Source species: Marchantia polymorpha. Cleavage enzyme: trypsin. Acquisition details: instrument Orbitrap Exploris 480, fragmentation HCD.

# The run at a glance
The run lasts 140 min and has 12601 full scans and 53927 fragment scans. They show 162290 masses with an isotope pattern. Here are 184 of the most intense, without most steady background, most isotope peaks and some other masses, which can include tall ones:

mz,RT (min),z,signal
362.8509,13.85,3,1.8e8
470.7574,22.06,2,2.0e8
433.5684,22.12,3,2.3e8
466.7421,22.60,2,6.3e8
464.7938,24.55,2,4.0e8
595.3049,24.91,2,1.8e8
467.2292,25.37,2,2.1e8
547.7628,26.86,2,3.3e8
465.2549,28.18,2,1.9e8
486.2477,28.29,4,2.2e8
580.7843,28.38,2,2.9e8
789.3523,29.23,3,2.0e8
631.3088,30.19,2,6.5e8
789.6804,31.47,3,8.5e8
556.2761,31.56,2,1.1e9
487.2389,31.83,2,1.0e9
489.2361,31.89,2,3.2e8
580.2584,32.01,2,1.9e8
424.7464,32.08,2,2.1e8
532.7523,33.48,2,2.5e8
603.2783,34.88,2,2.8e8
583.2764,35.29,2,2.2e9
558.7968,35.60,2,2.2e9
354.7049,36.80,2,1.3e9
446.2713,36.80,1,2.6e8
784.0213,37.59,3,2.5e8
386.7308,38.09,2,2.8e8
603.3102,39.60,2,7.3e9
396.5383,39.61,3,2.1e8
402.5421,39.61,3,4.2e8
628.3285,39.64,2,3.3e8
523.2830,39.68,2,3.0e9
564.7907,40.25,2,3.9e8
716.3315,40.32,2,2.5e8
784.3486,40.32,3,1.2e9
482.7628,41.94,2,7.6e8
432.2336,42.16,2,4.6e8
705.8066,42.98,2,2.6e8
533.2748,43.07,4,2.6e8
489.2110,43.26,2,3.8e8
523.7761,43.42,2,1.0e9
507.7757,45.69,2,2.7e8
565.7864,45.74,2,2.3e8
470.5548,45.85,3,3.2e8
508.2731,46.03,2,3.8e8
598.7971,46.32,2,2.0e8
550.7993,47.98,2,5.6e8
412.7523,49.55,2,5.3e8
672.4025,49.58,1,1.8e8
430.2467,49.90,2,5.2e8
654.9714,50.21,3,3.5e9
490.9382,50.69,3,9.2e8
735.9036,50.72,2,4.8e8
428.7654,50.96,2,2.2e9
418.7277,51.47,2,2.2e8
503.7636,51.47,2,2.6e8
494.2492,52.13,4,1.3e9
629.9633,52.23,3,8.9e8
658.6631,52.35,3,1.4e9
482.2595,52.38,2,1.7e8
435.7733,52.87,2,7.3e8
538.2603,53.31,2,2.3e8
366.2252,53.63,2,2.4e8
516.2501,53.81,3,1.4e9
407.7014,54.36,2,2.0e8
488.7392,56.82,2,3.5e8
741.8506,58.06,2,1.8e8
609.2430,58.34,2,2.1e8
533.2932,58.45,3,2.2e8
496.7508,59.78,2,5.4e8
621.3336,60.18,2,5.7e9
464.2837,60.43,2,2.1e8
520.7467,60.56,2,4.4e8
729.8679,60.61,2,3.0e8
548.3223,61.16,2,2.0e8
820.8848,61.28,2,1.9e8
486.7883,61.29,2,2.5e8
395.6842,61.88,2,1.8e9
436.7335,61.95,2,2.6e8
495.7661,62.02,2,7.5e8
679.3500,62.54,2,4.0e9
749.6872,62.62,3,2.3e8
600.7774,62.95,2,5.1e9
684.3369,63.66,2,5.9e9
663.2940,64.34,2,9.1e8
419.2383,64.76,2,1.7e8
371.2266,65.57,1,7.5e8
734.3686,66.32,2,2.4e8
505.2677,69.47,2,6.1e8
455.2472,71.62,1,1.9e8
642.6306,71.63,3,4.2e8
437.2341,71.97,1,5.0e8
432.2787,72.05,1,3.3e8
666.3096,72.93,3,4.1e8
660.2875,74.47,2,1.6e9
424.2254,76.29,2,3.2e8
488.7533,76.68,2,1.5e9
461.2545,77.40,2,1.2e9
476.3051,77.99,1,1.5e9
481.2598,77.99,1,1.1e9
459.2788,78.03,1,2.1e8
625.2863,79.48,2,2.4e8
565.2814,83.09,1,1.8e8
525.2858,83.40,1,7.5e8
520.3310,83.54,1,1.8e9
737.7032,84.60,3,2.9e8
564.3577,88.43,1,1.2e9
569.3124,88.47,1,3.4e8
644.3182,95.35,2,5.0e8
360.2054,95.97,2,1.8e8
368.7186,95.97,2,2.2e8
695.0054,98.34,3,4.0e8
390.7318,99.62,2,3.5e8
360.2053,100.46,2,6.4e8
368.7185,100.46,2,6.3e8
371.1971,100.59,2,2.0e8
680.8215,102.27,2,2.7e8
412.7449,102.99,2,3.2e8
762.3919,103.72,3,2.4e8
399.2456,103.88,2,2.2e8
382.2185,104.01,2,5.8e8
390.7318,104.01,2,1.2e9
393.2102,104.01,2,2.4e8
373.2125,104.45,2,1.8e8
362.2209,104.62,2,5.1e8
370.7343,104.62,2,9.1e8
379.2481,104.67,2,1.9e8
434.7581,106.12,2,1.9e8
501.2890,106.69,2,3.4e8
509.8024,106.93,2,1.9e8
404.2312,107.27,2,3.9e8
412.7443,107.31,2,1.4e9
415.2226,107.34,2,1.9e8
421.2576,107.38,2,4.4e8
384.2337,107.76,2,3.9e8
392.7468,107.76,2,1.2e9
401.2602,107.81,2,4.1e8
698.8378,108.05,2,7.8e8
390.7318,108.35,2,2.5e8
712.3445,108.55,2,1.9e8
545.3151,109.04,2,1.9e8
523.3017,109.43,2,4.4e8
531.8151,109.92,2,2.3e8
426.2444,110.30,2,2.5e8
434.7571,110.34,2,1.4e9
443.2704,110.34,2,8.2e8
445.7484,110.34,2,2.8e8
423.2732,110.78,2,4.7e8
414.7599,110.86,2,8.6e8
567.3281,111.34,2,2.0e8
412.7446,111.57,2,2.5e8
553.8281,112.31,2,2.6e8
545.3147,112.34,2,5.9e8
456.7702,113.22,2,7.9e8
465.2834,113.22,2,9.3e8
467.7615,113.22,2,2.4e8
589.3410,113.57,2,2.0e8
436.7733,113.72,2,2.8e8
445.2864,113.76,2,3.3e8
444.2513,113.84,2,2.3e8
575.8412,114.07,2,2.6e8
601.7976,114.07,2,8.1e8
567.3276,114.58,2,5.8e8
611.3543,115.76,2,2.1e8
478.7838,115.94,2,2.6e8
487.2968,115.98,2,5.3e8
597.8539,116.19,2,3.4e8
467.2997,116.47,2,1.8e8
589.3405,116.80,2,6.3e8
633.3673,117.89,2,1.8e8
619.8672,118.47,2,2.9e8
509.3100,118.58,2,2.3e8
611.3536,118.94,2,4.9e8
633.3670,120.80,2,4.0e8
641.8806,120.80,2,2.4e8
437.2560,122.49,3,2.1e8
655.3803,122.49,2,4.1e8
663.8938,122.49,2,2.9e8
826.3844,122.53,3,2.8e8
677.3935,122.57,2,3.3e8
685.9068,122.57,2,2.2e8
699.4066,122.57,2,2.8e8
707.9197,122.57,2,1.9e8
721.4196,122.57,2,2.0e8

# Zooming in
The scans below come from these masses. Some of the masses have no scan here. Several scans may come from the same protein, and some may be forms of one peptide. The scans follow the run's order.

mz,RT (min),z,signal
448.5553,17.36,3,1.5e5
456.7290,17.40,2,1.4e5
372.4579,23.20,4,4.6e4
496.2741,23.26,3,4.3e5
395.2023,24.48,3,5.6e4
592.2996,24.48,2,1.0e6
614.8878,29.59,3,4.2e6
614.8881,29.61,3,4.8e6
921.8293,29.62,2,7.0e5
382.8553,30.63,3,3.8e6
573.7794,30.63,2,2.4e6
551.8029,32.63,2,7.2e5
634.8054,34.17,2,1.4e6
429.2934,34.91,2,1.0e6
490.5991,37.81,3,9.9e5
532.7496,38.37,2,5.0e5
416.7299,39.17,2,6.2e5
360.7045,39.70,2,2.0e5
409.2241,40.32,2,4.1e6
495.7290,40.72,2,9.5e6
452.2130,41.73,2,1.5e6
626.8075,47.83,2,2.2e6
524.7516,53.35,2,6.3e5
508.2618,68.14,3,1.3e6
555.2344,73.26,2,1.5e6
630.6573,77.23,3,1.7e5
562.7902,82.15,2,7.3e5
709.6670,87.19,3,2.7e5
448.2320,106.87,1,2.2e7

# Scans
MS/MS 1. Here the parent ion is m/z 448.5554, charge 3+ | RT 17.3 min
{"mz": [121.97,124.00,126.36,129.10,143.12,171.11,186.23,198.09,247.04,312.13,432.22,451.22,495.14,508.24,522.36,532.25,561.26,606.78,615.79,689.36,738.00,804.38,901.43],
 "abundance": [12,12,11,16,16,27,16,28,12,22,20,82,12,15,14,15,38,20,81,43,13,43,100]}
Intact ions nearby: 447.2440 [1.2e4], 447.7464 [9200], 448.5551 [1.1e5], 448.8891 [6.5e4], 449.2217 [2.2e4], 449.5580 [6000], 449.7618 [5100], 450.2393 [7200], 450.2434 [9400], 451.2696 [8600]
Annotation: 143.12 is a2+ | 171.11 is b2+ | 432.22 is y3+ | 451.22 is y7++ | 508.24 is y8++ | 561.26 is y4+ | 606.78 is y11-H2O++ | 615.79 is y11++ | 689.36 is y5+ | 804.38 is y6+ | 901.43 is y7+
Peptide call: LGGTNPDKEQER
Probability: 99%
Competing matches: none

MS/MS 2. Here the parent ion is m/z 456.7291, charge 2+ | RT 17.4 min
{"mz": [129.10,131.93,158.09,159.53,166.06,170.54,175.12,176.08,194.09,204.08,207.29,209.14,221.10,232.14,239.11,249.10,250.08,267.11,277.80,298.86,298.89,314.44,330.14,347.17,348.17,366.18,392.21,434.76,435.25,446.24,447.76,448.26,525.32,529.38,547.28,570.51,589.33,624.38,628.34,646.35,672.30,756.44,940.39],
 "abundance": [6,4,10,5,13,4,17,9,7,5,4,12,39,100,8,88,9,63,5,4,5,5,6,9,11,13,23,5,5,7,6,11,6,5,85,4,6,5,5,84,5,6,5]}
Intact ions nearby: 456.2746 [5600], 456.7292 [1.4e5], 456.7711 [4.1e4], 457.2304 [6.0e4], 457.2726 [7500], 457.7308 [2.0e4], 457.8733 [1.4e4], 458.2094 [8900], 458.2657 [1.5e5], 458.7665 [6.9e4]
Annotation: 158.09 is y1-NH3+ | 175.12 is y1+ | 232.14 is y2+ | 239.11 is a2+ | 249.10 is b2-H2O+ | 267.11 is b2+ | 330.14 is y3-NH3+ | 347.17 is y3+ | 348.17 is b3-H2O+ | 366.18 is b3+ | 392.21 is y7++ | 446.24 is y4+ | 547.28 is y5+ | 628.34 is y6-H2O+ | 646.35 is y6+
Peptide call: EHVTVDGR
Probability: 99%
Competing matches: none

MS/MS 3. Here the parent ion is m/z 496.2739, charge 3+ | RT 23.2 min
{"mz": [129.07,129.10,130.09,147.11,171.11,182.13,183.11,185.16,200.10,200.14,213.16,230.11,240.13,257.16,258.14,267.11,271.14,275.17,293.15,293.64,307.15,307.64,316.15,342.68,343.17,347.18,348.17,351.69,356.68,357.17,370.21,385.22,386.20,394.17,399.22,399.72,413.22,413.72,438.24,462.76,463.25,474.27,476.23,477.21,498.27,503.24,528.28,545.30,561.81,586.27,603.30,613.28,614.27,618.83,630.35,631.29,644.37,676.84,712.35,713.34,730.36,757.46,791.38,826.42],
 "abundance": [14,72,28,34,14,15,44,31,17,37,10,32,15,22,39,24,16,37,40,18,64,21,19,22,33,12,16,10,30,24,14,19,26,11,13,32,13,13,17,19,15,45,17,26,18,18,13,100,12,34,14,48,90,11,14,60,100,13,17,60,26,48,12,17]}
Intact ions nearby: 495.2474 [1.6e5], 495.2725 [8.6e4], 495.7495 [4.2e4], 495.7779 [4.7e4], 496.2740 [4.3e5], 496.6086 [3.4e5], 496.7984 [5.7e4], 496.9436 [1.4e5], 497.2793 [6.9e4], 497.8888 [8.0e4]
Annotation: 129.10 is y1-H2O+ | 130.09 is y1-NH3+ | 147.11 is y1+ | 171.11 is internal-VA | 185.16 is internal-VI-CO | 200.10 is internal-AQ | 200.14 is a2+ | 213.16 is internal-VI | 257.16 is y2-H2O+ | 258.14 is y2-NH3+ | 267.11 is internal-HE | 271.14 is internal-AAQ | 275.17 is y2+ | 307.15 is b5-H2O++ | 307.64 is b5-NH3++ | 316.15 is b5++ | 347.18 is b3-H2O+ | 348.17 is b3-NH3+ | 356.68 is b6-H2O++ | 357.17 is b6-NH3++ | 370.21 is internal-VAAQ | 385.22 is y3-H2O+ | 386.20 is y3-NH3+ | 413.22 is b7-H2O++ | 413.72 is b7-NH3++ | 462.76 is b8-H2O++ | 463.25 is b8-NH3++ | 474.27 is y4+ | 476.23 is b4-H2O+ | 477.21 is b4-NH3+ | 498.27 is b9-H2O++ | 503.24 is internal-VHEH | 528.28 is y5-NH3+ | 545.30 is y5+ | 603.30 is a5+ | 613.28 is b5-H2O+ | 614.27 is b5-NH3+ | 630.35 is y11++ | 631.29 is b5+ | 644.37 is y6+ | 712.35 is b6-H2O+ | 713.34 is b6-NH3+ | 730.36 is b6+ | 757.46 is y7+ | 826.42 is b7-NH3+
Peptide call: QVHEHVIVAAQQK
Probability: 99%
Competing matches: none

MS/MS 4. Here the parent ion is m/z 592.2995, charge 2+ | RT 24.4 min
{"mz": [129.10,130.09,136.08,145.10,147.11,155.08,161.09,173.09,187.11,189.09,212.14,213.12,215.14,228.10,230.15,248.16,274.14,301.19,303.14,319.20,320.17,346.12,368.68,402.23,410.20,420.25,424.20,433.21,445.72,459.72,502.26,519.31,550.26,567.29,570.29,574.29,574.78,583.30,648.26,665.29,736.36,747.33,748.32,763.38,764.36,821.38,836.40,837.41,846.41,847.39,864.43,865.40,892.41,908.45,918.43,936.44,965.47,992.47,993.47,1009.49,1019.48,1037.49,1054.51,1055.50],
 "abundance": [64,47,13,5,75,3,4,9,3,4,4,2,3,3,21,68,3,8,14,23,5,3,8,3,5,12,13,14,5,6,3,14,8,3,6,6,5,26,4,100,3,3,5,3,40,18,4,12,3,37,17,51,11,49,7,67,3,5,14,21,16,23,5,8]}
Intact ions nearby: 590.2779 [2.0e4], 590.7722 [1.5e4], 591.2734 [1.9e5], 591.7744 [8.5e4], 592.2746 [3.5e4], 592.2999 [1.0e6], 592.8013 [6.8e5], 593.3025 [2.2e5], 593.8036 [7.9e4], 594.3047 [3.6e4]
Annotation: 129.10 is y1-H2O+ | 130.09 is y1-NH3+ | 136.08 is imm Y | 145.10 is internal-TA-CO | 147.11 is y1+ | 155.08 is internal-TA-H2O | 173.09 is internal-TA | 230.15 is y2-H2O+ | 248.16 is y2+ | 274.14 is internal-TAT | 301.19 is y3-H2O+ | 303.14 is b2-NH3+ | 319.20 is y3+ | 320.17 is b2+ | 346.12 is internal-TED | 402.23 is y4-H2O+ | 420.25 is y4+ | 424.20 is b7-H2O++ | 433.21 is b7++ | 459.72 is b8-H2O++ | 502.26 is y9-NH3++ | 519.31 is y5+ | 550.26 is b4+ | 583.30 is precursor-H2O++ | 648.26 is b5-NH3+ | 665.29 is b5+ | 736.36 is a6+ | 747.33 is b6-NH3+ | 763.38 is y7+ | 764.36 is b6+ | 837.41 is a7+ | 846.41 is y8-H2O+ | 847.39 is b7-H2O+ | 864.43 is y8+ | 865.40 is b7+ | 908.45 is a8+ | 918.43 is b8-H2O+ | 936.44 is b8+ | 1009.49 is a9+ | 1019.48 is b9-H2O+ | 1037.49 is b9+
Peptide call: YRTEDVTATK
Probability: 99%
Competing matches: none

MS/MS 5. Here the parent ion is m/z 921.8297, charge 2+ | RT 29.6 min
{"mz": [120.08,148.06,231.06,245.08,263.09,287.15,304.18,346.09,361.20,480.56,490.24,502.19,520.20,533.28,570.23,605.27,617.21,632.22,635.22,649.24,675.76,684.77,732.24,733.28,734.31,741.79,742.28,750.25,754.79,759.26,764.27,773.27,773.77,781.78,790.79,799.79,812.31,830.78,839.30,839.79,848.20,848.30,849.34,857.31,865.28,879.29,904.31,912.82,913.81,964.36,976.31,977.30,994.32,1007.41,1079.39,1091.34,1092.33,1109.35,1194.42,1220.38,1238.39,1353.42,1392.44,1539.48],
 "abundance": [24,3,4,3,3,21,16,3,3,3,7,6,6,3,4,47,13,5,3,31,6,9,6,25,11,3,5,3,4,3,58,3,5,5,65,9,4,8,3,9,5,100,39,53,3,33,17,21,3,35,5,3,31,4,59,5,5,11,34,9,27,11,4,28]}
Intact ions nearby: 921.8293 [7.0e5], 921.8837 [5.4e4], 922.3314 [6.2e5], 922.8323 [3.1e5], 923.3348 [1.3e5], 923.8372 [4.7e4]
Annotation: 120.08 is imm F | 148.06 is y1+ | 231.06 is internal-DD | 245.08 is y2-H2O+ | 263.09 is y2+ | 287.15 is b2-NH3+ | 304.18 is b2+ | 346.09 is internal-DDD | 361.20 is b3+ | 490.24 is b4+ | 502.19 is internal-DDDR | 605.27 is b5+ | 632.22 is y5-NH3+ | 649.24 is y5+ | 675.76 is b11++ | 733.28 is b12++ | 734.31 is b6+ | 764.27 is y6+ | 781.78 is b13-H2O++ | 790.79 is b13++ | 839.30 is b14-H2O++ | 839.79 is b14-NH3++ | 848.30 is b14++ | 849.34 is b7+ | 879.29 is y7+ | 912.82 is precursor-H2O++ | 964.36 is b8+ | 976.31 is y8-H2O+ | 977.30 is y8-NH3+ | 994.32 is y8+ | 1079.39 is b9+ | 1091.34 is y9-H2O+ | 1092.33 is y9-NH3+ | 1109.35 is y9+ | 1194.42 is b10+ | 1220.38 is y10-H2O+ | 1238.39 is y10+ | 1353.42 is y11+ | 1539.48 is y13+
Peptide call: FRGEDEDDDDRDDDE
Probability: 99%
Competing matches: none

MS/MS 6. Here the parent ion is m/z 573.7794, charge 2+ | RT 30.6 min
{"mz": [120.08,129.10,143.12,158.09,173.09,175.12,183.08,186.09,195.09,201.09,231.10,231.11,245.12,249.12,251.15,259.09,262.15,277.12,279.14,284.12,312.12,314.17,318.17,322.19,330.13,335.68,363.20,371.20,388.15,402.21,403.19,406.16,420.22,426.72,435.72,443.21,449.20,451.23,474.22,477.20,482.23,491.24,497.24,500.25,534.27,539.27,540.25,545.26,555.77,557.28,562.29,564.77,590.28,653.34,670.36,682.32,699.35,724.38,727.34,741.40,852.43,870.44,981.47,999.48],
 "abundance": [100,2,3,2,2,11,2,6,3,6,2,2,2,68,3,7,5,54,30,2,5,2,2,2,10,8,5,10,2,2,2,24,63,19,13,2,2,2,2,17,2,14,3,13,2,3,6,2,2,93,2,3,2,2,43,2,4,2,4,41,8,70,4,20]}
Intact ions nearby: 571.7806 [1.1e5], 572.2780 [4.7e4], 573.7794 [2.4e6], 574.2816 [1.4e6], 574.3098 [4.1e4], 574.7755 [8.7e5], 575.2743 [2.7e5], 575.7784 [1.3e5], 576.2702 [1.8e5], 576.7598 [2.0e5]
Annotation: 120.08 is imm F | 158.09 is y1-NH3+ | 173.09 is internal-EA-CO | 175.12 is y1+ | 183.08 is internal-EA-H2O | 195.09 is internal-HG | 201.09 is internal-EA | 231.10 is internal-EE-CO | 245.12 is y2-NH3+ | 249.12 is a2+ | 251.15 is internal-LH | 259.09 is internal-EE | 262.15 is y2+ | 277.12 is b2+ | 279.14 is y5++ | 312.12 is internal-EEA-H2O | 314.17 is internal-EAL | 322.19 is internal-ALH | 330.13 is internal-EEA | 335.68 is y6++ | 363.20 is y3+ | 371.20 is y7++ | 388.15 is b3-H2O+ | 402.21 is y4-H2O+ | 403.19 is y4-NH3+ | 406.16 is b3+ | 420.22 is y4+ | 426.72 is y8-H2O++ | 435.72 is y8++ | 443.21 is internal-EEAL | 449.20 is a4+ | 451.23 is internal-EALH | 477.20 is b4+ | 491.24 is y9-H2O++ | 500.25 is y9++ | 539.27 is y5-H2O+ | 540.25 is y5-NH3+ | 557.28 is y5+ | 564.77 is precursor-H2O++ | 590.28 is b5+ | 653.34 is y6-NH3+ | 670.36 is y6+ | 699.35 is a6+ | 724.38 is y7-NH3+ | 727.34 is b6+ | 741.40 is y7+ | 852.43 is y8-H2O+ | 870.44 is y8+ | 981.47 is y9-H2O+ | 999.48 is y9+
Peptide call: FEEALHGTSR
Probability: 99%
Competing matches: none

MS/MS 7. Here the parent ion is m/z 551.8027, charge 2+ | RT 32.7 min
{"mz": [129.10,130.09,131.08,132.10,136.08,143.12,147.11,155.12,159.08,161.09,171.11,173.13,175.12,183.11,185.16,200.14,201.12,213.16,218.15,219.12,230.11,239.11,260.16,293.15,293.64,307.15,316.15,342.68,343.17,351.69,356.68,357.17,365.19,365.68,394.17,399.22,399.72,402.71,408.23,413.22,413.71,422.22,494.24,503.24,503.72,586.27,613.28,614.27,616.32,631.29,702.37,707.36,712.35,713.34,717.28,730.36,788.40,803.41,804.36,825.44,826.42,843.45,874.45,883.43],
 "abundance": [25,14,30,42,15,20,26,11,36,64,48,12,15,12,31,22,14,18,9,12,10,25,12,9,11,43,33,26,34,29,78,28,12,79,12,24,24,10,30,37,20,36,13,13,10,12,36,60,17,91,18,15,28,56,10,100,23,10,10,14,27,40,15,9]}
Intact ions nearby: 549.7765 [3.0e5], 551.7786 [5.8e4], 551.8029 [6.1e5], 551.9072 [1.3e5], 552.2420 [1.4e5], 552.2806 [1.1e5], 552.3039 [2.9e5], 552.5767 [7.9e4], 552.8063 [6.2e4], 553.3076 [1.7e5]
Relative to scan 3, the neutral mass is about 384.21 Da lighter. Shared peaks include that scan's b5+, b5++ and b6+. Shifted by that mass: scan 3's y5+ to 161.09 (y2+ here), y6+ to 260.16 (y3+ here).
Annotation: 143.12 is internal-VA-CO | 161.09 is y2+ | 171.11 is internal-VA | 185.16 is internal-VI-CO | 200.14 is a2+ | 213.16 is internal-VI | 260.16 is y3+ | 307.15 is b5-H2O++ | 316.15 is b5++ | 356.68 is b6-H2O++ | 357.17 is b6-NH3++ | 365.19 is b3+ | 365.68 is b6++ | 413.22 is b7-H2O++ | 413.71 is b7-NH3++ | 422.22 is b7++ | 494.24 is b4+ | 503.24 is internal-VHEH | 613.28 is b5-H2O+ | 614.27 is b5-NH3+ | 631.29 is b5+ | 702.37 is a6+ | 712.35 is b6-H2O+ | 713.34 is b6-NH3+ | 730.36 is b6+ | 825.44 is b7-H2O+ | 826.42 is b7-NH3+ | 843.45 is b7+
Peptide call: QVHEHVIVAA
Probability: 99%
Competing matches: none

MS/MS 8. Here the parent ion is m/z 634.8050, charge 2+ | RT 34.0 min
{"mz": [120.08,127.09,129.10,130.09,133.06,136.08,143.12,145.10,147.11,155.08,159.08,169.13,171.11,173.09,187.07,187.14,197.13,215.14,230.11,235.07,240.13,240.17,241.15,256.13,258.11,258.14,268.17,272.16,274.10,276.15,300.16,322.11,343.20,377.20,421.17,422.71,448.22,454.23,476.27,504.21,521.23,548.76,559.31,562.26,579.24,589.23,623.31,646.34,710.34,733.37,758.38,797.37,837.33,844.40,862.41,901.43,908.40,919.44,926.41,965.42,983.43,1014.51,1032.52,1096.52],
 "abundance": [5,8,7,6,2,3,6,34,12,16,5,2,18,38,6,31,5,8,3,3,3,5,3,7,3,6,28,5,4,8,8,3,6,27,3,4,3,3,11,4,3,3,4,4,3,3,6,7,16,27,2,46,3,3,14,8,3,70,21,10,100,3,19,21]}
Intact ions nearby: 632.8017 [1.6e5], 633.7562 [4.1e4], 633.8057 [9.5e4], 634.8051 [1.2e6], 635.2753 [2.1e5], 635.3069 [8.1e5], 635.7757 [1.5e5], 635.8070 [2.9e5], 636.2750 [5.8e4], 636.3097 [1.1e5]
Annotation: 129.10 is y1-H2O+ | 130.09 is y1-NH3+ | 143.12 is internal-LG-CO | 145.10 is a2+ | 147.11 is y1+ | 155.08 is b2-H2O+ | 159.08 is internal-GE-CO | 171.11 is internal-LG | 173.09 is b2+ | 187.07 is internal-GE | 187.14 is internal-TL-CO | 197.13 is internal-TL-H2O | 215.14 is internal-TL | 235.07 is internal-SM(ox) | 258.14 is y2-H2O+ | 268.17 is b3-H2O+ | 272.16 is internal-TLG | 274.10 is internal-GES | 276.15 is y2+ | 300.16 is internal-LGE | 322.11 is internal-SSM(ox) | 343.20 is b4+ | 377.20 is y3+ | 421.17 is internal-SSM(ox)V | 454.23 is b5-H2O+ | 476.27 is y4+ | 548.76 is y10++ | 559.31 is y5-CH4SO+ | 623.31 is y5+ | 646.34 is y6-CH4SO+ | 710.34 is y6+ | 733.37 is y7-CH4SO+ | 797.37 is y7+ | 862.41 is y8-CH4SO+ | 908.40 is y8-H2O+ | 919.44 is y9-CH4SO+ | 926.41 is y8+ | 965.42 is y9-H2O+ | 983.43 is y9+ | 1032.52 is y10-CH4SO+ | 1096.52 is y10+
Peptide call: ATLGESSM(ox)VTEK
Probability: 99%
Competing matches: none

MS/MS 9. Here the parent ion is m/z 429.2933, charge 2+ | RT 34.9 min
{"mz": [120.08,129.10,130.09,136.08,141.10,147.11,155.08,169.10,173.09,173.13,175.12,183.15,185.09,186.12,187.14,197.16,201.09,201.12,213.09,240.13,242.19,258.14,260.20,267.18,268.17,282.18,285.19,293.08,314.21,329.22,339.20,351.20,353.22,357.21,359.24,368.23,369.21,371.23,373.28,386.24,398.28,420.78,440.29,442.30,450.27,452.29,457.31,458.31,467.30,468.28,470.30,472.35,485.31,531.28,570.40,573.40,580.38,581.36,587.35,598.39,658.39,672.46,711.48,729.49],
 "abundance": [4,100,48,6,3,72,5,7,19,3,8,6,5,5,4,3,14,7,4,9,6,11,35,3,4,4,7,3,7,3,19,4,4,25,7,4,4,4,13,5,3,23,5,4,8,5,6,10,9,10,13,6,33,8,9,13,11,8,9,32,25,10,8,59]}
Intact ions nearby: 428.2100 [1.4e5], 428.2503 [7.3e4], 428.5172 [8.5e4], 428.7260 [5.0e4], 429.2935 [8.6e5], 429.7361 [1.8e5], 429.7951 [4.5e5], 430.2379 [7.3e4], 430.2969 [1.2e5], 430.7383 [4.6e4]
Annotation: 129.10 is y1-H2O+ | 130.09 is y1-NH3+ | 147.11 is y1+ | 169.10 is b2-NH3+ | 173.13 is internal-VT-CO | 186.12 is b2+ | 201.12 is internal-VT | 240.13 is internal-GVT-H2O | 242.19 is y2-H2O+ | 258.14 is internal-GVT | 260.20 is y2+ | 267.18 is b3-H2O+ | 268.17 is b3-NH3+ | 285.19 is b3+ | 314.21 is internal-TVI | 357.21 is internal-GVTV | 368.23 is b4-H2O+ | 369.21 is b4-NH3+ | 373.28 is y3+ | 386.24 is b4+ | 420.78 is precursor-NH3++ | 457.31 is a5+ | 467.30 is b5-H2O+ | 468.28 is b5-NH3+ | 472.35 is y4+ | 485.31 is b5+ | 570.40 is a6+ | 573.40 is y5+ | 580.38 is b6-H2O+ | 581.36 is b6-NH3+ | 598.39 is b6+ | 672.46 is y6+ | 711.48 is b7+ | 729.49 is y7+
Peptide call: KGVTVILK
Probability: 99%
Competing matches: none
Looks chimeric with: AEAEVAIR, 2+, precursor 429.74. Ions: 175.12 is y1+ | 201.09 is b2+ | 359.24 is y3+ | 458.31 is y4+ | 587.35 is y5+ | 658.39 is y6+

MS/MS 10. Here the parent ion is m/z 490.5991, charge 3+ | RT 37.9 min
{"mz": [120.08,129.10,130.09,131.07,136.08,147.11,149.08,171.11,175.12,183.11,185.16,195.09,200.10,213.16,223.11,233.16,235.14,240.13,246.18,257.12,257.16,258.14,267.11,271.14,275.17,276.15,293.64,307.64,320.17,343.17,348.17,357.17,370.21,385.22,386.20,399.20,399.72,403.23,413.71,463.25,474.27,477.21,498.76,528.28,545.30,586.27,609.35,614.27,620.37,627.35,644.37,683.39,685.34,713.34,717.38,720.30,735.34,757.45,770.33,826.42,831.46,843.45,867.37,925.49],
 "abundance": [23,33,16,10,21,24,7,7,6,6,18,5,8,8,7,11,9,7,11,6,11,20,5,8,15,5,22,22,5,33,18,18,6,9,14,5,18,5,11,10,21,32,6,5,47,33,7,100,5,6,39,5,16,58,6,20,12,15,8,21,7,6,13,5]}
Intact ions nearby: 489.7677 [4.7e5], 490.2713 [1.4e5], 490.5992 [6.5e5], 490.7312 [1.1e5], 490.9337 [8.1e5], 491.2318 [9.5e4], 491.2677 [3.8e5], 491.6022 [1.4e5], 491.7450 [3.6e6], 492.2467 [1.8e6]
Compared with scan 3, the neutral mass is about 17.02 Da lighter. Recurring here: that scan's y1+, y2+, y4+, y5+, y6+ and y7+. Shifted by that mass, divided by the ion's charge: scan 3's b5+ to 614.27, b5++ to 307.64, b6+ to 713.34.
Annotation: 129.10 is y1-H2O+ | 130.09 is y1-NH3+ | 147.11 is y1+ | 171.11 is internal-VA | 183.11 is a2+ | 185.16 is internal-VI-CO | 200.10 is internal-AQ | 213.16 is internal-VI | 257.12 is internal-QQ | 257.16 is y2-H2O+ | 258.14 is y2-NH3+ | 267.11 is internal-HE | 271.14 is internal-AAQ | 275.17 is y2+ | 307.64 is b5++ | 320.17 is a3+ | 348.17 is b3+ | 357.17 is b6++ | 370.21 is internal-VAAQ | 385.22 is y3-H2O+ | 386.20 is y3-NH3+ | 399.20 is internal-AAQQ | 403.23 is y3+ | 413.71 is b7++ | 463.25 is b8++ | 474.27 is y4+ | 477.21 is b4+ | 498.76 is b9++ | 528.28 is y5-NH3+ | 545.30 is y5+ | 586.27 is a5+ | 614.27 is b5+ | 627.35 is y6-NH3+ | 644.37 is y6+ | 685.34 is a6+ | 713.34 is b6+ | 757.45 is y7+ | 826.42 is b7+ | 925.49 is b8+
Peptide call: (pyro)-QVHEHVIVAAQQK
Probability: 99%
Competing matches: none

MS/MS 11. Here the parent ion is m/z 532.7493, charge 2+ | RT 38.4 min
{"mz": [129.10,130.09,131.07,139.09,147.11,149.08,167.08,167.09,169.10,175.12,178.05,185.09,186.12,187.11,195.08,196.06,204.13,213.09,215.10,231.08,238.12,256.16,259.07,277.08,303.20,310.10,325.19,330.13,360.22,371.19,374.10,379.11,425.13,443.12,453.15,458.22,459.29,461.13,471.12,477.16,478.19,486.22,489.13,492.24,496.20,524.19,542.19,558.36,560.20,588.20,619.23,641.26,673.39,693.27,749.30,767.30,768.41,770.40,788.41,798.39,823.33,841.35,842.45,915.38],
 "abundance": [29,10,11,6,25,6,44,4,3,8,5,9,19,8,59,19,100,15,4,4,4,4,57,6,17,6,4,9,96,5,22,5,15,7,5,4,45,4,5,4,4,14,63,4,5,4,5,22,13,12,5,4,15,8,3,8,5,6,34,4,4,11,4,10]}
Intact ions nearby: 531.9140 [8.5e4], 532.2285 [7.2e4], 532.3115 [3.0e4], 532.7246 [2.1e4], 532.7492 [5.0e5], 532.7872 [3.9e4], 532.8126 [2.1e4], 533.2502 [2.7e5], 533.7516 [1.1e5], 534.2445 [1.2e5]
Annotation: 129.10 is y1-H2O+ | 130.09 is y1-NH3+ | 147.11 is y1+ | 186.12 is y2-H2O+ | 187.11 is y2-NH3+ | 204.13 is y2+ | 213.09 is b2-CH4SO+ | 215.10 is internal-DV | 256.16 is internal-VVG | 259.07 is b2-H2O+ | 277.08 is b2+ | 303.20 is y3+ | 330.13 is internal-DDV | 360.22 is y4+ | 371.19 is internal-DVVG | 374.10 is b3-H2O+ | 459.29 is y5+ | 477.16 is internal-M(ox)DDV | 489.13 is b4-H2O+ | 558.36 is y6+ | 588.20 is b5-H2O+ | 673.39 is y7+ | 770.40 is y8-H2O+ | 788.41 is y8+
Peptide call: EM(ox)DDVVGVGK
Probability: 99%
Competing matches: none

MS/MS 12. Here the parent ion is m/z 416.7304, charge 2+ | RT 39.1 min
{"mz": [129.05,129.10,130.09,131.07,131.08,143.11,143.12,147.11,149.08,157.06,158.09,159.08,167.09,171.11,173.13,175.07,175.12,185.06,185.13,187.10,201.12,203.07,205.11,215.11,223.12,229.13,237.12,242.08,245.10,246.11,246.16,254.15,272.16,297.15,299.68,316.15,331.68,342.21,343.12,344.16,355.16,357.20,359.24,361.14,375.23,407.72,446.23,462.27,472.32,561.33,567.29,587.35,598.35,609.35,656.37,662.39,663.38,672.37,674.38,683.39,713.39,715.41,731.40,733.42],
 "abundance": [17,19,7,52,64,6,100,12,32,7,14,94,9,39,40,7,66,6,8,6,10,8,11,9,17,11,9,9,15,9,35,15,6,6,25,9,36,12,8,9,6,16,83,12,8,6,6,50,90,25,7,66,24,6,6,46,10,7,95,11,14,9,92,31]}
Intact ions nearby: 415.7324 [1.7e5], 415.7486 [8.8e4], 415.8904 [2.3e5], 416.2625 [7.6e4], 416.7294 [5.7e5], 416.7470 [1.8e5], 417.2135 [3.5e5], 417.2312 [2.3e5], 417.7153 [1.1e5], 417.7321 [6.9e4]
Annotation: 131.08 is a2+ | 158.09 is y1-NH3+ | 159.08 is b2+ | 175.07 is internal-SD-CO | 175.12 is y1+ | 185.06 is internal-SD-H2O | 185.13 is internal-LA | 203.07 is internal-SD | 246.11 is b3+ | 316.15 is internal-SDL | 342.21 is y3-NH3+ | 343.12 is b4-H2O+ | 357.20 is y7-H2O++ | 359.24 is y3+ | 361.14 is b4+ | 407.72 is precursor-H2O++ | 472.32 is y4+ | 587.35 is y5+ | 656.37 is y6-H2O+ | 674.38 is y6+ | 713.39 is y7-H2O+ | 731.40 is y7+
Peptide call: TGSDLAIR
Probability: 50%
Competing matches: TGSDILAR - 40%

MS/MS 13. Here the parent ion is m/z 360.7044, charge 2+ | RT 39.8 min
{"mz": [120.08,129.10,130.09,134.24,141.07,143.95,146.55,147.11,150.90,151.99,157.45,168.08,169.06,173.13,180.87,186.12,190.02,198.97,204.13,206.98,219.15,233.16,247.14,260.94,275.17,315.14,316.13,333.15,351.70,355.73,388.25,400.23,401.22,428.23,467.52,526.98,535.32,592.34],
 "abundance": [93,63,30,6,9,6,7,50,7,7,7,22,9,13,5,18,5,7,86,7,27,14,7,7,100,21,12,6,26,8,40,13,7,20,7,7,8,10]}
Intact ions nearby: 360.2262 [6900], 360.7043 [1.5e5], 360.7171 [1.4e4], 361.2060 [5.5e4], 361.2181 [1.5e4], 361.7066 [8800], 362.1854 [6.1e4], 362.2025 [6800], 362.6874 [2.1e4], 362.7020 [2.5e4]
Annotation: 120.08 is imm F | 129.10 is y1-H2O+ | 130.09 is y1-NH3+ | 147.11 is y1+ | 168.08 is b2-H2O+ | 169.06 is b2-NH3+ | 186.12 is y2-H2O+ | 204.13 is y2+ | 275.17 is y3+ | 315.14 is b3-H2O+ | 316.13 is b3-NH3+ | 333.15 is b3+ | 351.70 is precursor-H2O++ | 388.25 is y4+ | 428.23 is b4-H2O+ | 535.32 is y5+ | 592.34 is y6+
Peptide call: QGFLAGK
Probability: 99%
Competing matches: none

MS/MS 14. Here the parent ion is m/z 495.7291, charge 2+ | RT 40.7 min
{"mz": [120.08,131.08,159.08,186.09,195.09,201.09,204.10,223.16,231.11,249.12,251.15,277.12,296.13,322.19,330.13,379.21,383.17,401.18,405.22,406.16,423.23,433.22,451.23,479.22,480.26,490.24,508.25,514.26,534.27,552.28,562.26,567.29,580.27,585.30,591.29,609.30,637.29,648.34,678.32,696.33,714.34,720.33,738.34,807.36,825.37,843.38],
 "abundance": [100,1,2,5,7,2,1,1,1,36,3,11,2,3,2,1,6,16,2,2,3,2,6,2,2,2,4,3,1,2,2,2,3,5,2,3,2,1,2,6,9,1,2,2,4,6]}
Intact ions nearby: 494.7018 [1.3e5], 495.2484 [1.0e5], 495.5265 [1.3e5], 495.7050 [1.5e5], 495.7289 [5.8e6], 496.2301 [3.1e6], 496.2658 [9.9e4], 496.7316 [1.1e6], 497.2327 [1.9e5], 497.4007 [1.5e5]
Relative to scan 6, the neutral mass is about 156.10 Da lighter. The peaks in common include that scan's b2+ and b3+. Shifted by that mass: that scan's y5+ to 401.18 (y4+ here), y6+ to 514.26 (y5+ here), y7+ to 585.30 (y6+ here), y8+ to 714.34 (y7+ here), y9+ to 843.38 (y8+ here).
Annotation: 120.08 is imm F | 131.08 is internal-GT-CO | 159.08 is internal-GT | 195.09 is internal-HG | 201.09 is internal-EA | 223.16 is internal-LH-CO | 249.12 is a2+ | 251.15 is internal-LH | 277.12 is b2+ | 296.13 is internal-HGT | 322.19 is internal-ALH | 330.13 is internal-EEA | 379.21 is internal-ALHG | 383.17 is y4-H2O+ | 401.18 is y4+ | 406.16 is b3+ | 451.23 is internal-EALH | 514.26 is y5+ | 567.29 is y6-H2O+ | 585.30 is y6+ | 696.33 is y7-H2O+ | 714.34 is y7+ | 825.37 is y8-H2O+ | 843.38 is y8+
Peptide call: FEEALHGTS
Probability: 99%
Competing matches: none

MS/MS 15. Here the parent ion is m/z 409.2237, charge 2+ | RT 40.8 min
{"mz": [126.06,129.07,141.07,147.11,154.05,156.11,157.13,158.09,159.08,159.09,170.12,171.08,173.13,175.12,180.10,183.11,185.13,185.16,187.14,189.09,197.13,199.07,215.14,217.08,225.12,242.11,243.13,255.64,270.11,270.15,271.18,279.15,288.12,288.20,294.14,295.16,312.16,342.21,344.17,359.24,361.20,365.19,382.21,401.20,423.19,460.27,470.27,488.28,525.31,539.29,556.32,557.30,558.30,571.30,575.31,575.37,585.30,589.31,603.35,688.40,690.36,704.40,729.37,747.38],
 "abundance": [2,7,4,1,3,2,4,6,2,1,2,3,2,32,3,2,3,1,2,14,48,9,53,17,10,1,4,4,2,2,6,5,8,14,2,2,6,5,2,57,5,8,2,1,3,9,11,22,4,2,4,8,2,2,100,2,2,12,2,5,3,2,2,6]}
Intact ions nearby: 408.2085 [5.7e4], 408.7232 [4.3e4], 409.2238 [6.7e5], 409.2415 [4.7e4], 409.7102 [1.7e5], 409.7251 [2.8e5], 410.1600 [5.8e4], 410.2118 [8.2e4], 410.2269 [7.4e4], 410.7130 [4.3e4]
Annotation: 157.13 is internal-AL-CO | 158.09 is y1-NH3+ | 175.12 is y1+ | 185.13 is internal-AL | 189.09 is internal-SE-CO | 199.07 is internal-SE-H2O | 215.14 is a2+ | 217.08 is internal-SE | 225.12 is b2-H2O+ | 243.13 is b2+ | 270.11 is internal-SEA-H2O | 271.18 is y2-NH3+ | 279.15 is y5-H2O++ | 288.12 is internal-SEA | 288.20 is y2+ | 312.16 is b3-H2O+ | 342.21 is y3-NH3+ | 359.24 is y3+ | 401.20 is internal-LSEA | 470.27 is y4-H2O+ | 488.28 is y4+ | 557.30 is y5-H2O+ | 575.31 is y5+ | 688.40 is y6+
Peptide call: ELSEALR
Probability: 99%
Competing matches: none

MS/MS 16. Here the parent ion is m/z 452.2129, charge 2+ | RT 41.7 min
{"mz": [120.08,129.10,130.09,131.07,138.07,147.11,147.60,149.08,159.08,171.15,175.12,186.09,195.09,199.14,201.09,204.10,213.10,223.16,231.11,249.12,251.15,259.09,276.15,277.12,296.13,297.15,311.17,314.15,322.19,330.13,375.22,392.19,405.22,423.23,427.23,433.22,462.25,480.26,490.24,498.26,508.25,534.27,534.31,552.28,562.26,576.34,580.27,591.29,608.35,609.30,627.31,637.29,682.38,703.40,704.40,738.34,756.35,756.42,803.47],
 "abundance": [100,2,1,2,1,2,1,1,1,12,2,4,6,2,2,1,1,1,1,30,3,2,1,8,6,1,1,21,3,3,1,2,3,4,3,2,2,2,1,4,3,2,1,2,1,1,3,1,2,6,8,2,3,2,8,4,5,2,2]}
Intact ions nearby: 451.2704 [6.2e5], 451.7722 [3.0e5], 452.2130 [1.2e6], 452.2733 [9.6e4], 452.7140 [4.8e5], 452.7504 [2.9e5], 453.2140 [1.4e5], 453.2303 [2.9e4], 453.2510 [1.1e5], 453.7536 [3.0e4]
Relative to scan 14, the neutral mass is about 87.03 Da lighter. Shared peaks include scan 14's b2+. Moved by the same mass: that scan's y4+ to 314.15 (y3+ here), y5+ to 427.23 (y4+ here), y6+ to 498.26 (y5+ here), y7+ to 627.31 (y6+ here), y8+ to 756.35 (y7+ here).
Annotation: 120.08 is imm F | 159.08 is y2-H2O+ | 195.09 is internal-HG | 201.09 is internal-EA | 223.16 is internal-LH-CO | 249.12 is a2+ | 251.15 is internal-LH | 259.09 is internal-EE | 277.12 is b2+ | 296.13 is y3-H2O+ | 314.15 is y3+ | 322.19 is internal-ALH | 330.13 is internal-EEA | 427.23 is y4+ | 480.26 is y5-H2O+ | 498.26 is y5+ | 609.30 is y6-H2O+ | 627.31 is y6+ | 738.34 is y7-H2O+ | 756.35 is y7+
Peptide call: FEEALHGT
Probability: 99%
Competing matches: none

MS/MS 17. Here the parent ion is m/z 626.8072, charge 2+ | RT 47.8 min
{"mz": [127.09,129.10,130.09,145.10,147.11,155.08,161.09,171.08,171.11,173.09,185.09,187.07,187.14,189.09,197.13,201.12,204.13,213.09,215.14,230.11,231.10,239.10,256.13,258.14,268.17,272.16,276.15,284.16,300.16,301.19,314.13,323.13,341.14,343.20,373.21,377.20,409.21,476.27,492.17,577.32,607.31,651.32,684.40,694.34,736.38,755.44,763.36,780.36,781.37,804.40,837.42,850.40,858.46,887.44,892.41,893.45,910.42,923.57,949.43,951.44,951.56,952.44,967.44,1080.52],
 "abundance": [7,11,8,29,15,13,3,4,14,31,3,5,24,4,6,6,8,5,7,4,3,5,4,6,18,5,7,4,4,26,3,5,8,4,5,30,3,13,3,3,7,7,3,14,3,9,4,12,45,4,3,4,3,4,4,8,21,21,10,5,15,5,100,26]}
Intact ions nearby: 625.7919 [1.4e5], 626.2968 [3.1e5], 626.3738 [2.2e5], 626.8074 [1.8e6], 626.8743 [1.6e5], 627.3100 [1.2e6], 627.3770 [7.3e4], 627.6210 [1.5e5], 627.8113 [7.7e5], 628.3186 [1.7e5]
Against scan 8, this peptide measures about 16.00 Da lighter. Recurring here: scan 8's b2+, b4+, y1+, y2+, y3+ and y4+. Moved by the same mass: scan 8's y5+ to 607.31, y6+ to 694.34, y7+ to 781.37, y8+ to 910.42, y9+ to 967.44.
Annotation: 129.10 is y1-H2O+ | 130.09 is y1-NH3+ | 145.10 is a2+ | 147.11 is y1+ | 155.08 is b2-H2O+ | 171.11 is internal-LG | 173.09 is b2+ | 187.07 is internal-GE | 187.14 is internal-TL-CO | 197.13 is internal-TL-H2O | 201.12 is internal-VT | 213.09 is internal-TE-H2O | 215.14 is internal-TL | 231.10 is internal-TE | 258.14 is y2-H2O+ | 268.17 is b3-H2O+ | 272.16 is internal-TLG | 276.15 is y2+ | 300.16 is internal-LGE | 343.20 is b4+ | 377.20 is y3+ | 476.27 is y4+ | 607.31 is y5+ | 694.34 is y6+ | 763.36 is y7-H2O+ | 781.37 is y7+ | 892.41 is y8-H2O+ | 910.42 is y8+ | 949.43 is y9-H2O+ | 967.44 is y9+ | 1080.52 is y10+
Peptide call: ATLGESSMVTEK
Probability: 99%
Competing matches: none

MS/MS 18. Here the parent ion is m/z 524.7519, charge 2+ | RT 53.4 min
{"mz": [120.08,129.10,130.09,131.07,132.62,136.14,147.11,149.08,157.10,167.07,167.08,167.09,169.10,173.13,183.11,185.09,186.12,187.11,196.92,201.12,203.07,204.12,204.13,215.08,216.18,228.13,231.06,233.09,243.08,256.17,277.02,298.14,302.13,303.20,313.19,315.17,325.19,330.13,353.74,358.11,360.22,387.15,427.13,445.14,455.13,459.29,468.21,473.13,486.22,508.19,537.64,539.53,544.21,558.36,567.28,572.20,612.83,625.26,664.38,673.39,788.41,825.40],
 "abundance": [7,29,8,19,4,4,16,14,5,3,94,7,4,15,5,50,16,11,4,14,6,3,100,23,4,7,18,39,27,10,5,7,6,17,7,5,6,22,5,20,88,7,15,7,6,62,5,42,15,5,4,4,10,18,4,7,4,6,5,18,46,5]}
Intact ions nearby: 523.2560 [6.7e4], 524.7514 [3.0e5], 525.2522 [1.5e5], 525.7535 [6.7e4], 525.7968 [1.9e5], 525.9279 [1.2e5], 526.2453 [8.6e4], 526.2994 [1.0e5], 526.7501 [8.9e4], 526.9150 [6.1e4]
Relative to scan 11, the neutral mass is about 15.99 Da lighter. The peaks in common include scan 11's y1+, y2+, y3+, y4+, y5+, y6+, y7+ and y8+.
Annotation: 129.10 is y1-H2O+ | 130.09 is y1-NH3+ | 147.11 is y1+ | 157.10 is internal-VG | 186.12 is y2-H2O+ | 187.11 is y2-NH3+ | 203.07 is internal-DD-CO | 204.13 is y2+ | 231.06 is internal-DD | 233.09 is a2+ | 243.08 is b2-H2O+ | 256.17 is internal-VVG | 303.20 is y3+ | 313.19 is internal-VGVG | 330.13 is internal-DDV | 358.11 is b3-H2O+ | 360.22 is y4+ | 459.29 is y5+ | 473.13 is b4-H2O+ | 558.36 is y6+ | 572.20 is b5-H2O+ | 673.39 is y7+ | 788.41 is y8+
Peptide call: EMDDVVGVGK
Probability: 99%
Competing matches: none

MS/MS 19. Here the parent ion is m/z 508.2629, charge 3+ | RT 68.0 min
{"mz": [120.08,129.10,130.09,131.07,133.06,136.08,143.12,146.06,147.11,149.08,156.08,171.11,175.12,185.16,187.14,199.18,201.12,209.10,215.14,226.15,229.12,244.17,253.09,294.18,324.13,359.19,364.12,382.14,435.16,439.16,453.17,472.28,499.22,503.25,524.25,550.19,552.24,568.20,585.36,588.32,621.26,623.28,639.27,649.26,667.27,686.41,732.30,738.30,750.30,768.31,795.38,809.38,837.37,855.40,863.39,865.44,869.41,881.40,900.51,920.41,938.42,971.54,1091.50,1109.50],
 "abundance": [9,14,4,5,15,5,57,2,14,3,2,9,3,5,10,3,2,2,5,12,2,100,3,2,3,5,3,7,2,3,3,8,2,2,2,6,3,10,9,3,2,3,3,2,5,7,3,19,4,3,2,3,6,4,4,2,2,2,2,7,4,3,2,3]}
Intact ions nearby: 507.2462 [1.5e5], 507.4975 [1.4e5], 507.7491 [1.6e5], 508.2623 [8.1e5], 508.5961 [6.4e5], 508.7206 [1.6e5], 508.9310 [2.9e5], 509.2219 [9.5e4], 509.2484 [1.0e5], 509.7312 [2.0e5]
Annotation: 129.10 is y1-H2O+ | 130.09 is y1-NH3+ | 143.12 is a2+ | 147.11 is y1+ | 171.11 is b2+ | 187.14 is internal-TL-CO | 201.12 is internal-VT | 209.10 is internal-HA | 215.14 is internal-TL | 226.15 is y2-H2O+ | 229.12 is internal-ID | 244.17 is y2+ | 253.09 is internal-DH | 324.13 is internal-DHA | 359.19 is y3+ | 364.12 is internal-EDH-H2O | 382.14 is internal-EDH | 439.16 is internal-DHAD | 453.17 is internal-EDHA | 472.28 is y4+ | 524.25 is a5+ | 552.24 is b5+ | 585.36 is y5+ | 623.28 is b6+ | 686.41 is y6+ | 738.30 is b7+ | 809.38 is a8+ | 837.37 is b8+ | 900.51 is y8+ | 920.41 is b9-H2O+ | 938.42 is b9+ | 971.54 is y9+
Peptide call: GLEDHADVTLIDPK
Probability: 99%
Competing matches: none

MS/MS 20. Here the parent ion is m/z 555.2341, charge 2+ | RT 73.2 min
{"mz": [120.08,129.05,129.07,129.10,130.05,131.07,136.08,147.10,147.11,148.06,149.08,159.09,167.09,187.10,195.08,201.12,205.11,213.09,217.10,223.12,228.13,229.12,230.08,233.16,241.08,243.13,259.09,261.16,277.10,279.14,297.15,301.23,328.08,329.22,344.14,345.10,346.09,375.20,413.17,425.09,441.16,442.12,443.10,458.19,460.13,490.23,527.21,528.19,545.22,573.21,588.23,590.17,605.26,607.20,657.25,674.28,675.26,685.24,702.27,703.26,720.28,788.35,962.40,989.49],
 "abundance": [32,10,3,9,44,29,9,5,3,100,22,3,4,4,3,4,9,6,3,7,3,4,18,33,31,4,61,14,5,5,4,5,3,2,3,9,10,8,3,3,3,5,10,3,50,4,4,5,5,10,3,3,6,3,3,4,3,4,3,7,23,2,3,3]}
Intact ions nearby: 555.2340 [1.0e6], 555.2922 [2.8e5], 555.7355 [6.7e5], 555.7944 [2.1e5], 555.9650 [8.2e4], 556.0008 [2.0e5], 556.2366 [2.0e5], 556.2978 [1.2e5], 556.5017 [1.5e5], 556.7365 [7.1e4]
Annotation: 120.08 is imm F | 130.05 is y1-H2O+ | 148.06 is y1+ | 201.12 is internal-DI-CO | 228.13 is internal-IN | 229.12 is internal-DI | 230.08 is internal-ND | 233.16 is a2+ | 243.13 is internal-IE | 259.09 is y2-H2O+ | 261.16 is b2+ | 277.10 is y2+ | 344.14 is internal-DDI | 345.10 is internal-NDD | 346.09 is internal-DDD | 375.20 is b3+ | 458.19 is internal-INDD | 460.13 is internal-NDDD | 490.23 is b4+ | 588.23 is b5-NH3+ | 605.26 is b5+ | 702.27 is b6-H2O+ | 703.26 is b6-NH3+ | 720.28 is b6+ | 962.40 is b8+
Peptide call: FINDDDIEE
Probability: 99%
Competing matches: none

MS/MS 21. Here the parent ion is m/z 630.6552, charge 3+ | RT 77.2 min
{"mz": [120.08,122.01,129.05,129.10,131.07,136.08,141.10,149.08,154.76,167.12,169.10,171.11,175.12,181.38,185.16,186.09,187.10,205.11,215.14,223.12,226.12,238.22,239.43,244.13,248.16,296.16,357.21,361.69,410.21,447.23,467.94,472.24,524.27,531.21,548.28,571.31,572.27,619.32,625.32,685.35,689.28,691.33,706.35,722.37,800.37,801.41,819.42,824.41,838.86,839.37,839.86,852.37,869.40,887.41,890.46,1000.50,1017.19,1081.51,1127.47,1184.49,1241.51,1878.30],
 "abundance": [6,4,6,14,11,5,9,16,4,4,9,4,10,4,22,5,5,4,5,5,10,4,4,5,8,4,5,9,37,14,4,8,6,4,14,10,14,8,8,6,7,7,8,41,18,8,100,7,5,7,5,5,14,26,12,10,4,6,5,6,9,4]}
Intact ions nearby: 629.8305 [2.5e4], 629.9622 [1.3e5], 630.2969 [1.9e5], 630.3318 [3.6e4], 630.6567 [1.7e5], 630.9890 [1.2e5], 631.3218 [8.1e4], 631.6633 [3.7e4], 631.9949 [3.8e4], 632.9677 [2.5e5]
Annotation: 120.08 is imm F | 129.10 is y1-H2O+ | 141.10 is internal-AP-CO | 169.10 is internal-AP | 226.12 is b2-H2O+ | 244.13 is b2+ | 248.16 is y2+ | 296.16 is internal-PPT | 357.21 is b3+ | 361.69 is y6++ | 410.21 is y7++ | 472.24 is b4+ | 524.27 is y4+ | 571.31 is b5+ | 572.27 is internal-PPTFE | 625.32 is y5+ | 685.35 is b6+ | 722.37 is y6+ | 800.37 is b7+ | 801.41 is y7-H2O+ | 819.42 is y7+ | 869.40 is b8-H2O+ | 887.41 is b8+ | 890.46 is y8+ | 1000.50 is b9+
Peptide call: DKIDVNDSLAPPTFETK
Probability: 99%
Competing matches: none
Looks chimeric with: VLGQLHGGPSSC(mmts)SATGTNR, 3+, precursor 629.96. Ions: 175.12 is y1+ | 447.23 is y4+ | 548.28 is y5+ | 619.32 is y6+ | 706.35 is y7+

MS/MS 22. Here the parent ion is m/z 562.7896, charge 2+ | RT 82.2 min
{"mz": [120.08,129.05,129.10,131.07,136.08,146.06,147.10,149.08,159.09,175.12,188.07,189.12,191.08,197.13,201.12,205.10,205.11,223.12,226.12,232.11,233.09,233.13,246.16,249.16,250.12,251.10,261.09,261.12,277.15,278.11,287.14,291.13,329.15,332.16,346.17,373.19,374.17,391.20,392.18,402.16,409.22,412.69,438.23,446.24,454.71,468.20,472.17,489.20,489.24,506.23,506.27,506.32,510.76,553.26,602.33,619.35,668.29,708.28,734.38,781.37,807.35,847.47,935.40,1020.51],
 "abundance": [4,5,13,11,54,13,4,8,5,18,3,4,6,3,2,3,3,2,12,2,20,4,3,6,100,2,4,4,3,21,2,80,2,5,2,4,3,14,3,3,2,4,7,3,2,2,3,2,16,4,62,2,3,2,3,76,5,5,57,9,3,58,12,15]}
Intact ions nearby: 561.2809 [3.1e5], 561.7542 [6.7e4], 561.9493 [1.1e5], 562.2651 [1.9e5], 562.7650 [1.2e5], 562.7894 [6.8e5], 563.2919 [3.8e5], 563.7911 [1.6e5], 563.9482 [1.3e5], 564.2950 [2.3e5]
Annotation: 136.08 is imm Y | 175.12 is y1+ | 233.13 is internal-PY-CO | 246.16 is y2+ | 249.16 is internal-YL-CO | 250.12 is a2+ | 261.09 is b2-NH3+ | 261.12 is internal-PY | 277.15 is internal-YL | 278.11 is b2+ | 332.16 is internal-PYA | 373.19 is b3-H2O+ | 374.17 is b3-NH3+ | 391.20 is b3+ | 392.18 is internal-YLD | 409.22 is y3+ | 489.20 is b4-NH3+ | 489.24 is y4-NH3+ | 506.23 is b4+ | 506.27 is y4+ | 602.33 is y5-NH3+ | 619.35 is y5+ | 734.38 is y6+ | 847.47 is y7+
Peptide call: NYLDIPYAR
Probability: 99%
Competing matches: none

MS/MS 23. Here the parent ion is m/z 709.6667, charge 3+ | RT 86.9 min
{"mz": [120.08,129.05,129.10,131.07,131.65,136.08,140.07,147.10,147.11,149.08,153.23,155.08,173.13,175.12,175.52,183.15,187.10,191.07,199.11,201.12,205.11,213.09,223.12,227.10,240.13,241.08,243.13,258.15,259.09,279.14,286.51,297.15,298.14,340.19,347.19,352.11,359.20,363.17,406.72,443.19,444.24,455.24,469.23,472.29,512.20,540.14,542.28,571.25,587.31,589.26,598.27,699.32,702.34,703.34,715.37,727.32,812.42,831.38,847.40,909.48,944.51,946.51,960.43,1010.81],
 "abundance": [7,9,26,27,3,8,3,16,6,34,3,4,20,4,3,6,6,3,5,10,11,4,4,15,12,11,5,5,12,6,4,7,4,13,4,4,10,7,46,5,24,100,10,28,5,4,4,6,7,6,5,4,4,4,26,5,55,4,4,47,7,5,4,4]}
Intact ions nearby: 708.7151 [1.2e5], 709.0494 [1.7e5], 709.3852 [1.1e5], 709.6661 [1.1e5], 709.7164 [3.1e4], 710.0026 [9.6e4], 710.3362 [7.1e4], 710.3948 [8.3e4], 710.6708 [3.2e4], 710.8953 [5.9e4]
Annotation: 120.08 is imm F | 155.08 is internal-PG | 175.12 is y1+ | 199.11 is internal-PE-CO | 227.10 is internal-PE | 241.08 is internal-EE-H2O | 243.13 is internal-EL | 259.09 is internal-EE | 340.19 is internal-PEL | 359.20 is y3+ | 363.17 is b3+ | 406.72 is y8++ | 443.19 is b4-NH3+ | 455.24 is y9++ | 469.23 is internal-PELE | 472.29 is y4+ | 571.25 is b5-H2O+ | 587.31 is y5+ | 589.26 is b5+ | 598.27 is internal-PELEE | 702.34 is b6+ | 715.37 is y7+ | 727.32 is internal-PELEEE | 812.42 is y8+ | 831.38 is b7+ | 909.48 is y9+ | 960.43 is b8+
Peptide call: QSFPELEEEEPPGADLPSR
Probability: 99%
Competing matches: none

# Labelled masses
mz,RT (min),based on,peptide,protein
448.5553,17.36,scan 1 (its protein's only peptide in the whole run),LGGTNPDKEQER,Uncharacterized protein (A0A176WIQ6) (rests on one peptide)
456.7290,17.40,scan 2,EHVTVDGR,FAD/NAD(P)-binding domain-containing protein (A0A176VN79)
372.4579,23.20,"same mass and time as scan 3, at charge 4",QVHEHVIVAAQQK,RNA helicase (A0A176WQ92)
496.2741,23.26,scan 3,QVHEHVIVAAQQK,RNA helicase (A0A176WQ92)
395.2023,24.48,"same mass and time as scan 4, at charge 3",YRTEDVTATK,RNA helicase (A0AAF6BZL1)
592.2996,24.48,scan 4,YRTEDVTATK,RNA helicase (A0AAF6BZL1)
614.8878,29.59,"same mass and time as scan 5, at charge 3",FRGEDEDDDDRDDDE,Water stress and hypersensitive response domain-containing protein (A0A176WL85)
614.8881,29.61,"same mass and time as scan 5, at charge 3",FRGEDEDDDDRDDDE,Water stress and hypersensitive response domain-containing protein (A0A176WL85)
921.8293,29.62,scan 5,FRGEDEDDDDRDDDE,Water stress and hypersensitive response domain-containing protein (A0A176WL85)
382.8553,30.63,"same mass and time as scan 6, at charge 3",FEEALHGTSR,"Sedoheptulose-1,7-bisphosphatase, chloroplastic (A0A176VK27)"
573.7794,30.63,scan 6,FEEALHGTSR,"Sedoheptulose-1,7-bisphosphatase, chloroplastic (A0A176VK27)"
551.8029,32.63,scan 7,QVHEHVIVAA,RNA helicase (A0A176WQ92)
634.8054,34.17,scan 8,ATLGESSM(ox)VTEK,Water stress and hypersensitive response domain-containing protein (A0A176WL85)
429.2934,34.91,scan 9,KGVTVILK,FAD/NAD(P)-binding domain-containing protein (A0A176VN79)
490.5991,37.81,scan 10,(pyro)-QVHEHVIVAAQQK,RNA helicase (A0A176WQ92)
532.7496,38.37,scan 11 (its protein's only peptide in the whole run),EM(ox)DDVVGVGK,Cytochrome P450 (A0A176WKJ1) (rests on one peptide)
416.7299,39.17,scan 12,TGSDLAIR (only a guess),-
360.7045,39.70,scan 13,QGFLAGK,FAD/NAD(P)-binding domain-containing protein (A0A176VN79)
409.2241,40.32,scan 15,ELSEALR,Band 7 domain-containing protein (A0A176WH56)
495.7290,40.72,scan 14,FEEALHGTS,"Sedoheptulose-1,7-bisphosphatase, chloroplastic (A0A176VK27)"
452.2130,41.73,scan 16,FEEALHGT,"Sedoheptulose-1,7-bisphosphatase, chloroplastic (A0A176VK27)"
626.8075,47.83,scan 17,ATLGESSMVTEK,Water stress and hypersensitive response domain-containing protein (A0A176WL85)
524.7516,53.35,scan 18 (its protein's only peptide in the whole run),EMDDVVGVGK,Cytochrome P450 (A0A176WKJ1) (rests on one peptide)
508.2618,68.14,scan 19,GLEDHADVTLIDPK,FAD/NAD(P)-binding domain-containing protein (A0A176VN79)
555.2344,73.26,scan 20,FINDDDIEE,Uncharacterized protein (A0A176WDR9)
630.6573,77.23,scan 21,DKIDVNDSLAPPTFETK,FAD/NAD(P)-binding domain-containing protein (A0A176VN79)
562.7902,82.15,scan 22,NYLDIPYAR,FAD/NAD(P)-binding domain-containing protein (A0A176VN79)
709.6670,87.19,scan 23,QSFPELEEEEPPGADLPSR,RNA helicase (A0A176WQ92)
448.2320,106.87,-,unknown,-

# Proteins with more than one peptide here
- Scans 2, 9, 13, 19, 21 and 22: 6 peptides of FAD/NAD(P)-binding domain-containing protein (AXG93_3833s1250, A0A176VN79). These scans cover residues 23-45, 187-211, 242-249 and 280-286 of its 362 residues.
- Scans 3, 7, 10 and 23: 3 peptides of RNA helicase (AXG93_4735s1010, A0A176WQ92). These scans cover residues 531-543 and 552-570 of its 794 residues.
- Scans 5, 8 and 17: 2 peptides of Water stress and hypersensitive response domain-containing protein (AXG93_4689s1100, A0A176WL85). These scans cover residues 226-237 and 302-316 of its 340 residues.
- Scans 6, 14 and 16: 3 peptides of Sedoheptulose-1,7-bisphosphatase, chloroplastic (AXG93_868s1570, A0A176VK27). These scans cover residues 378-387 of its 396 residues.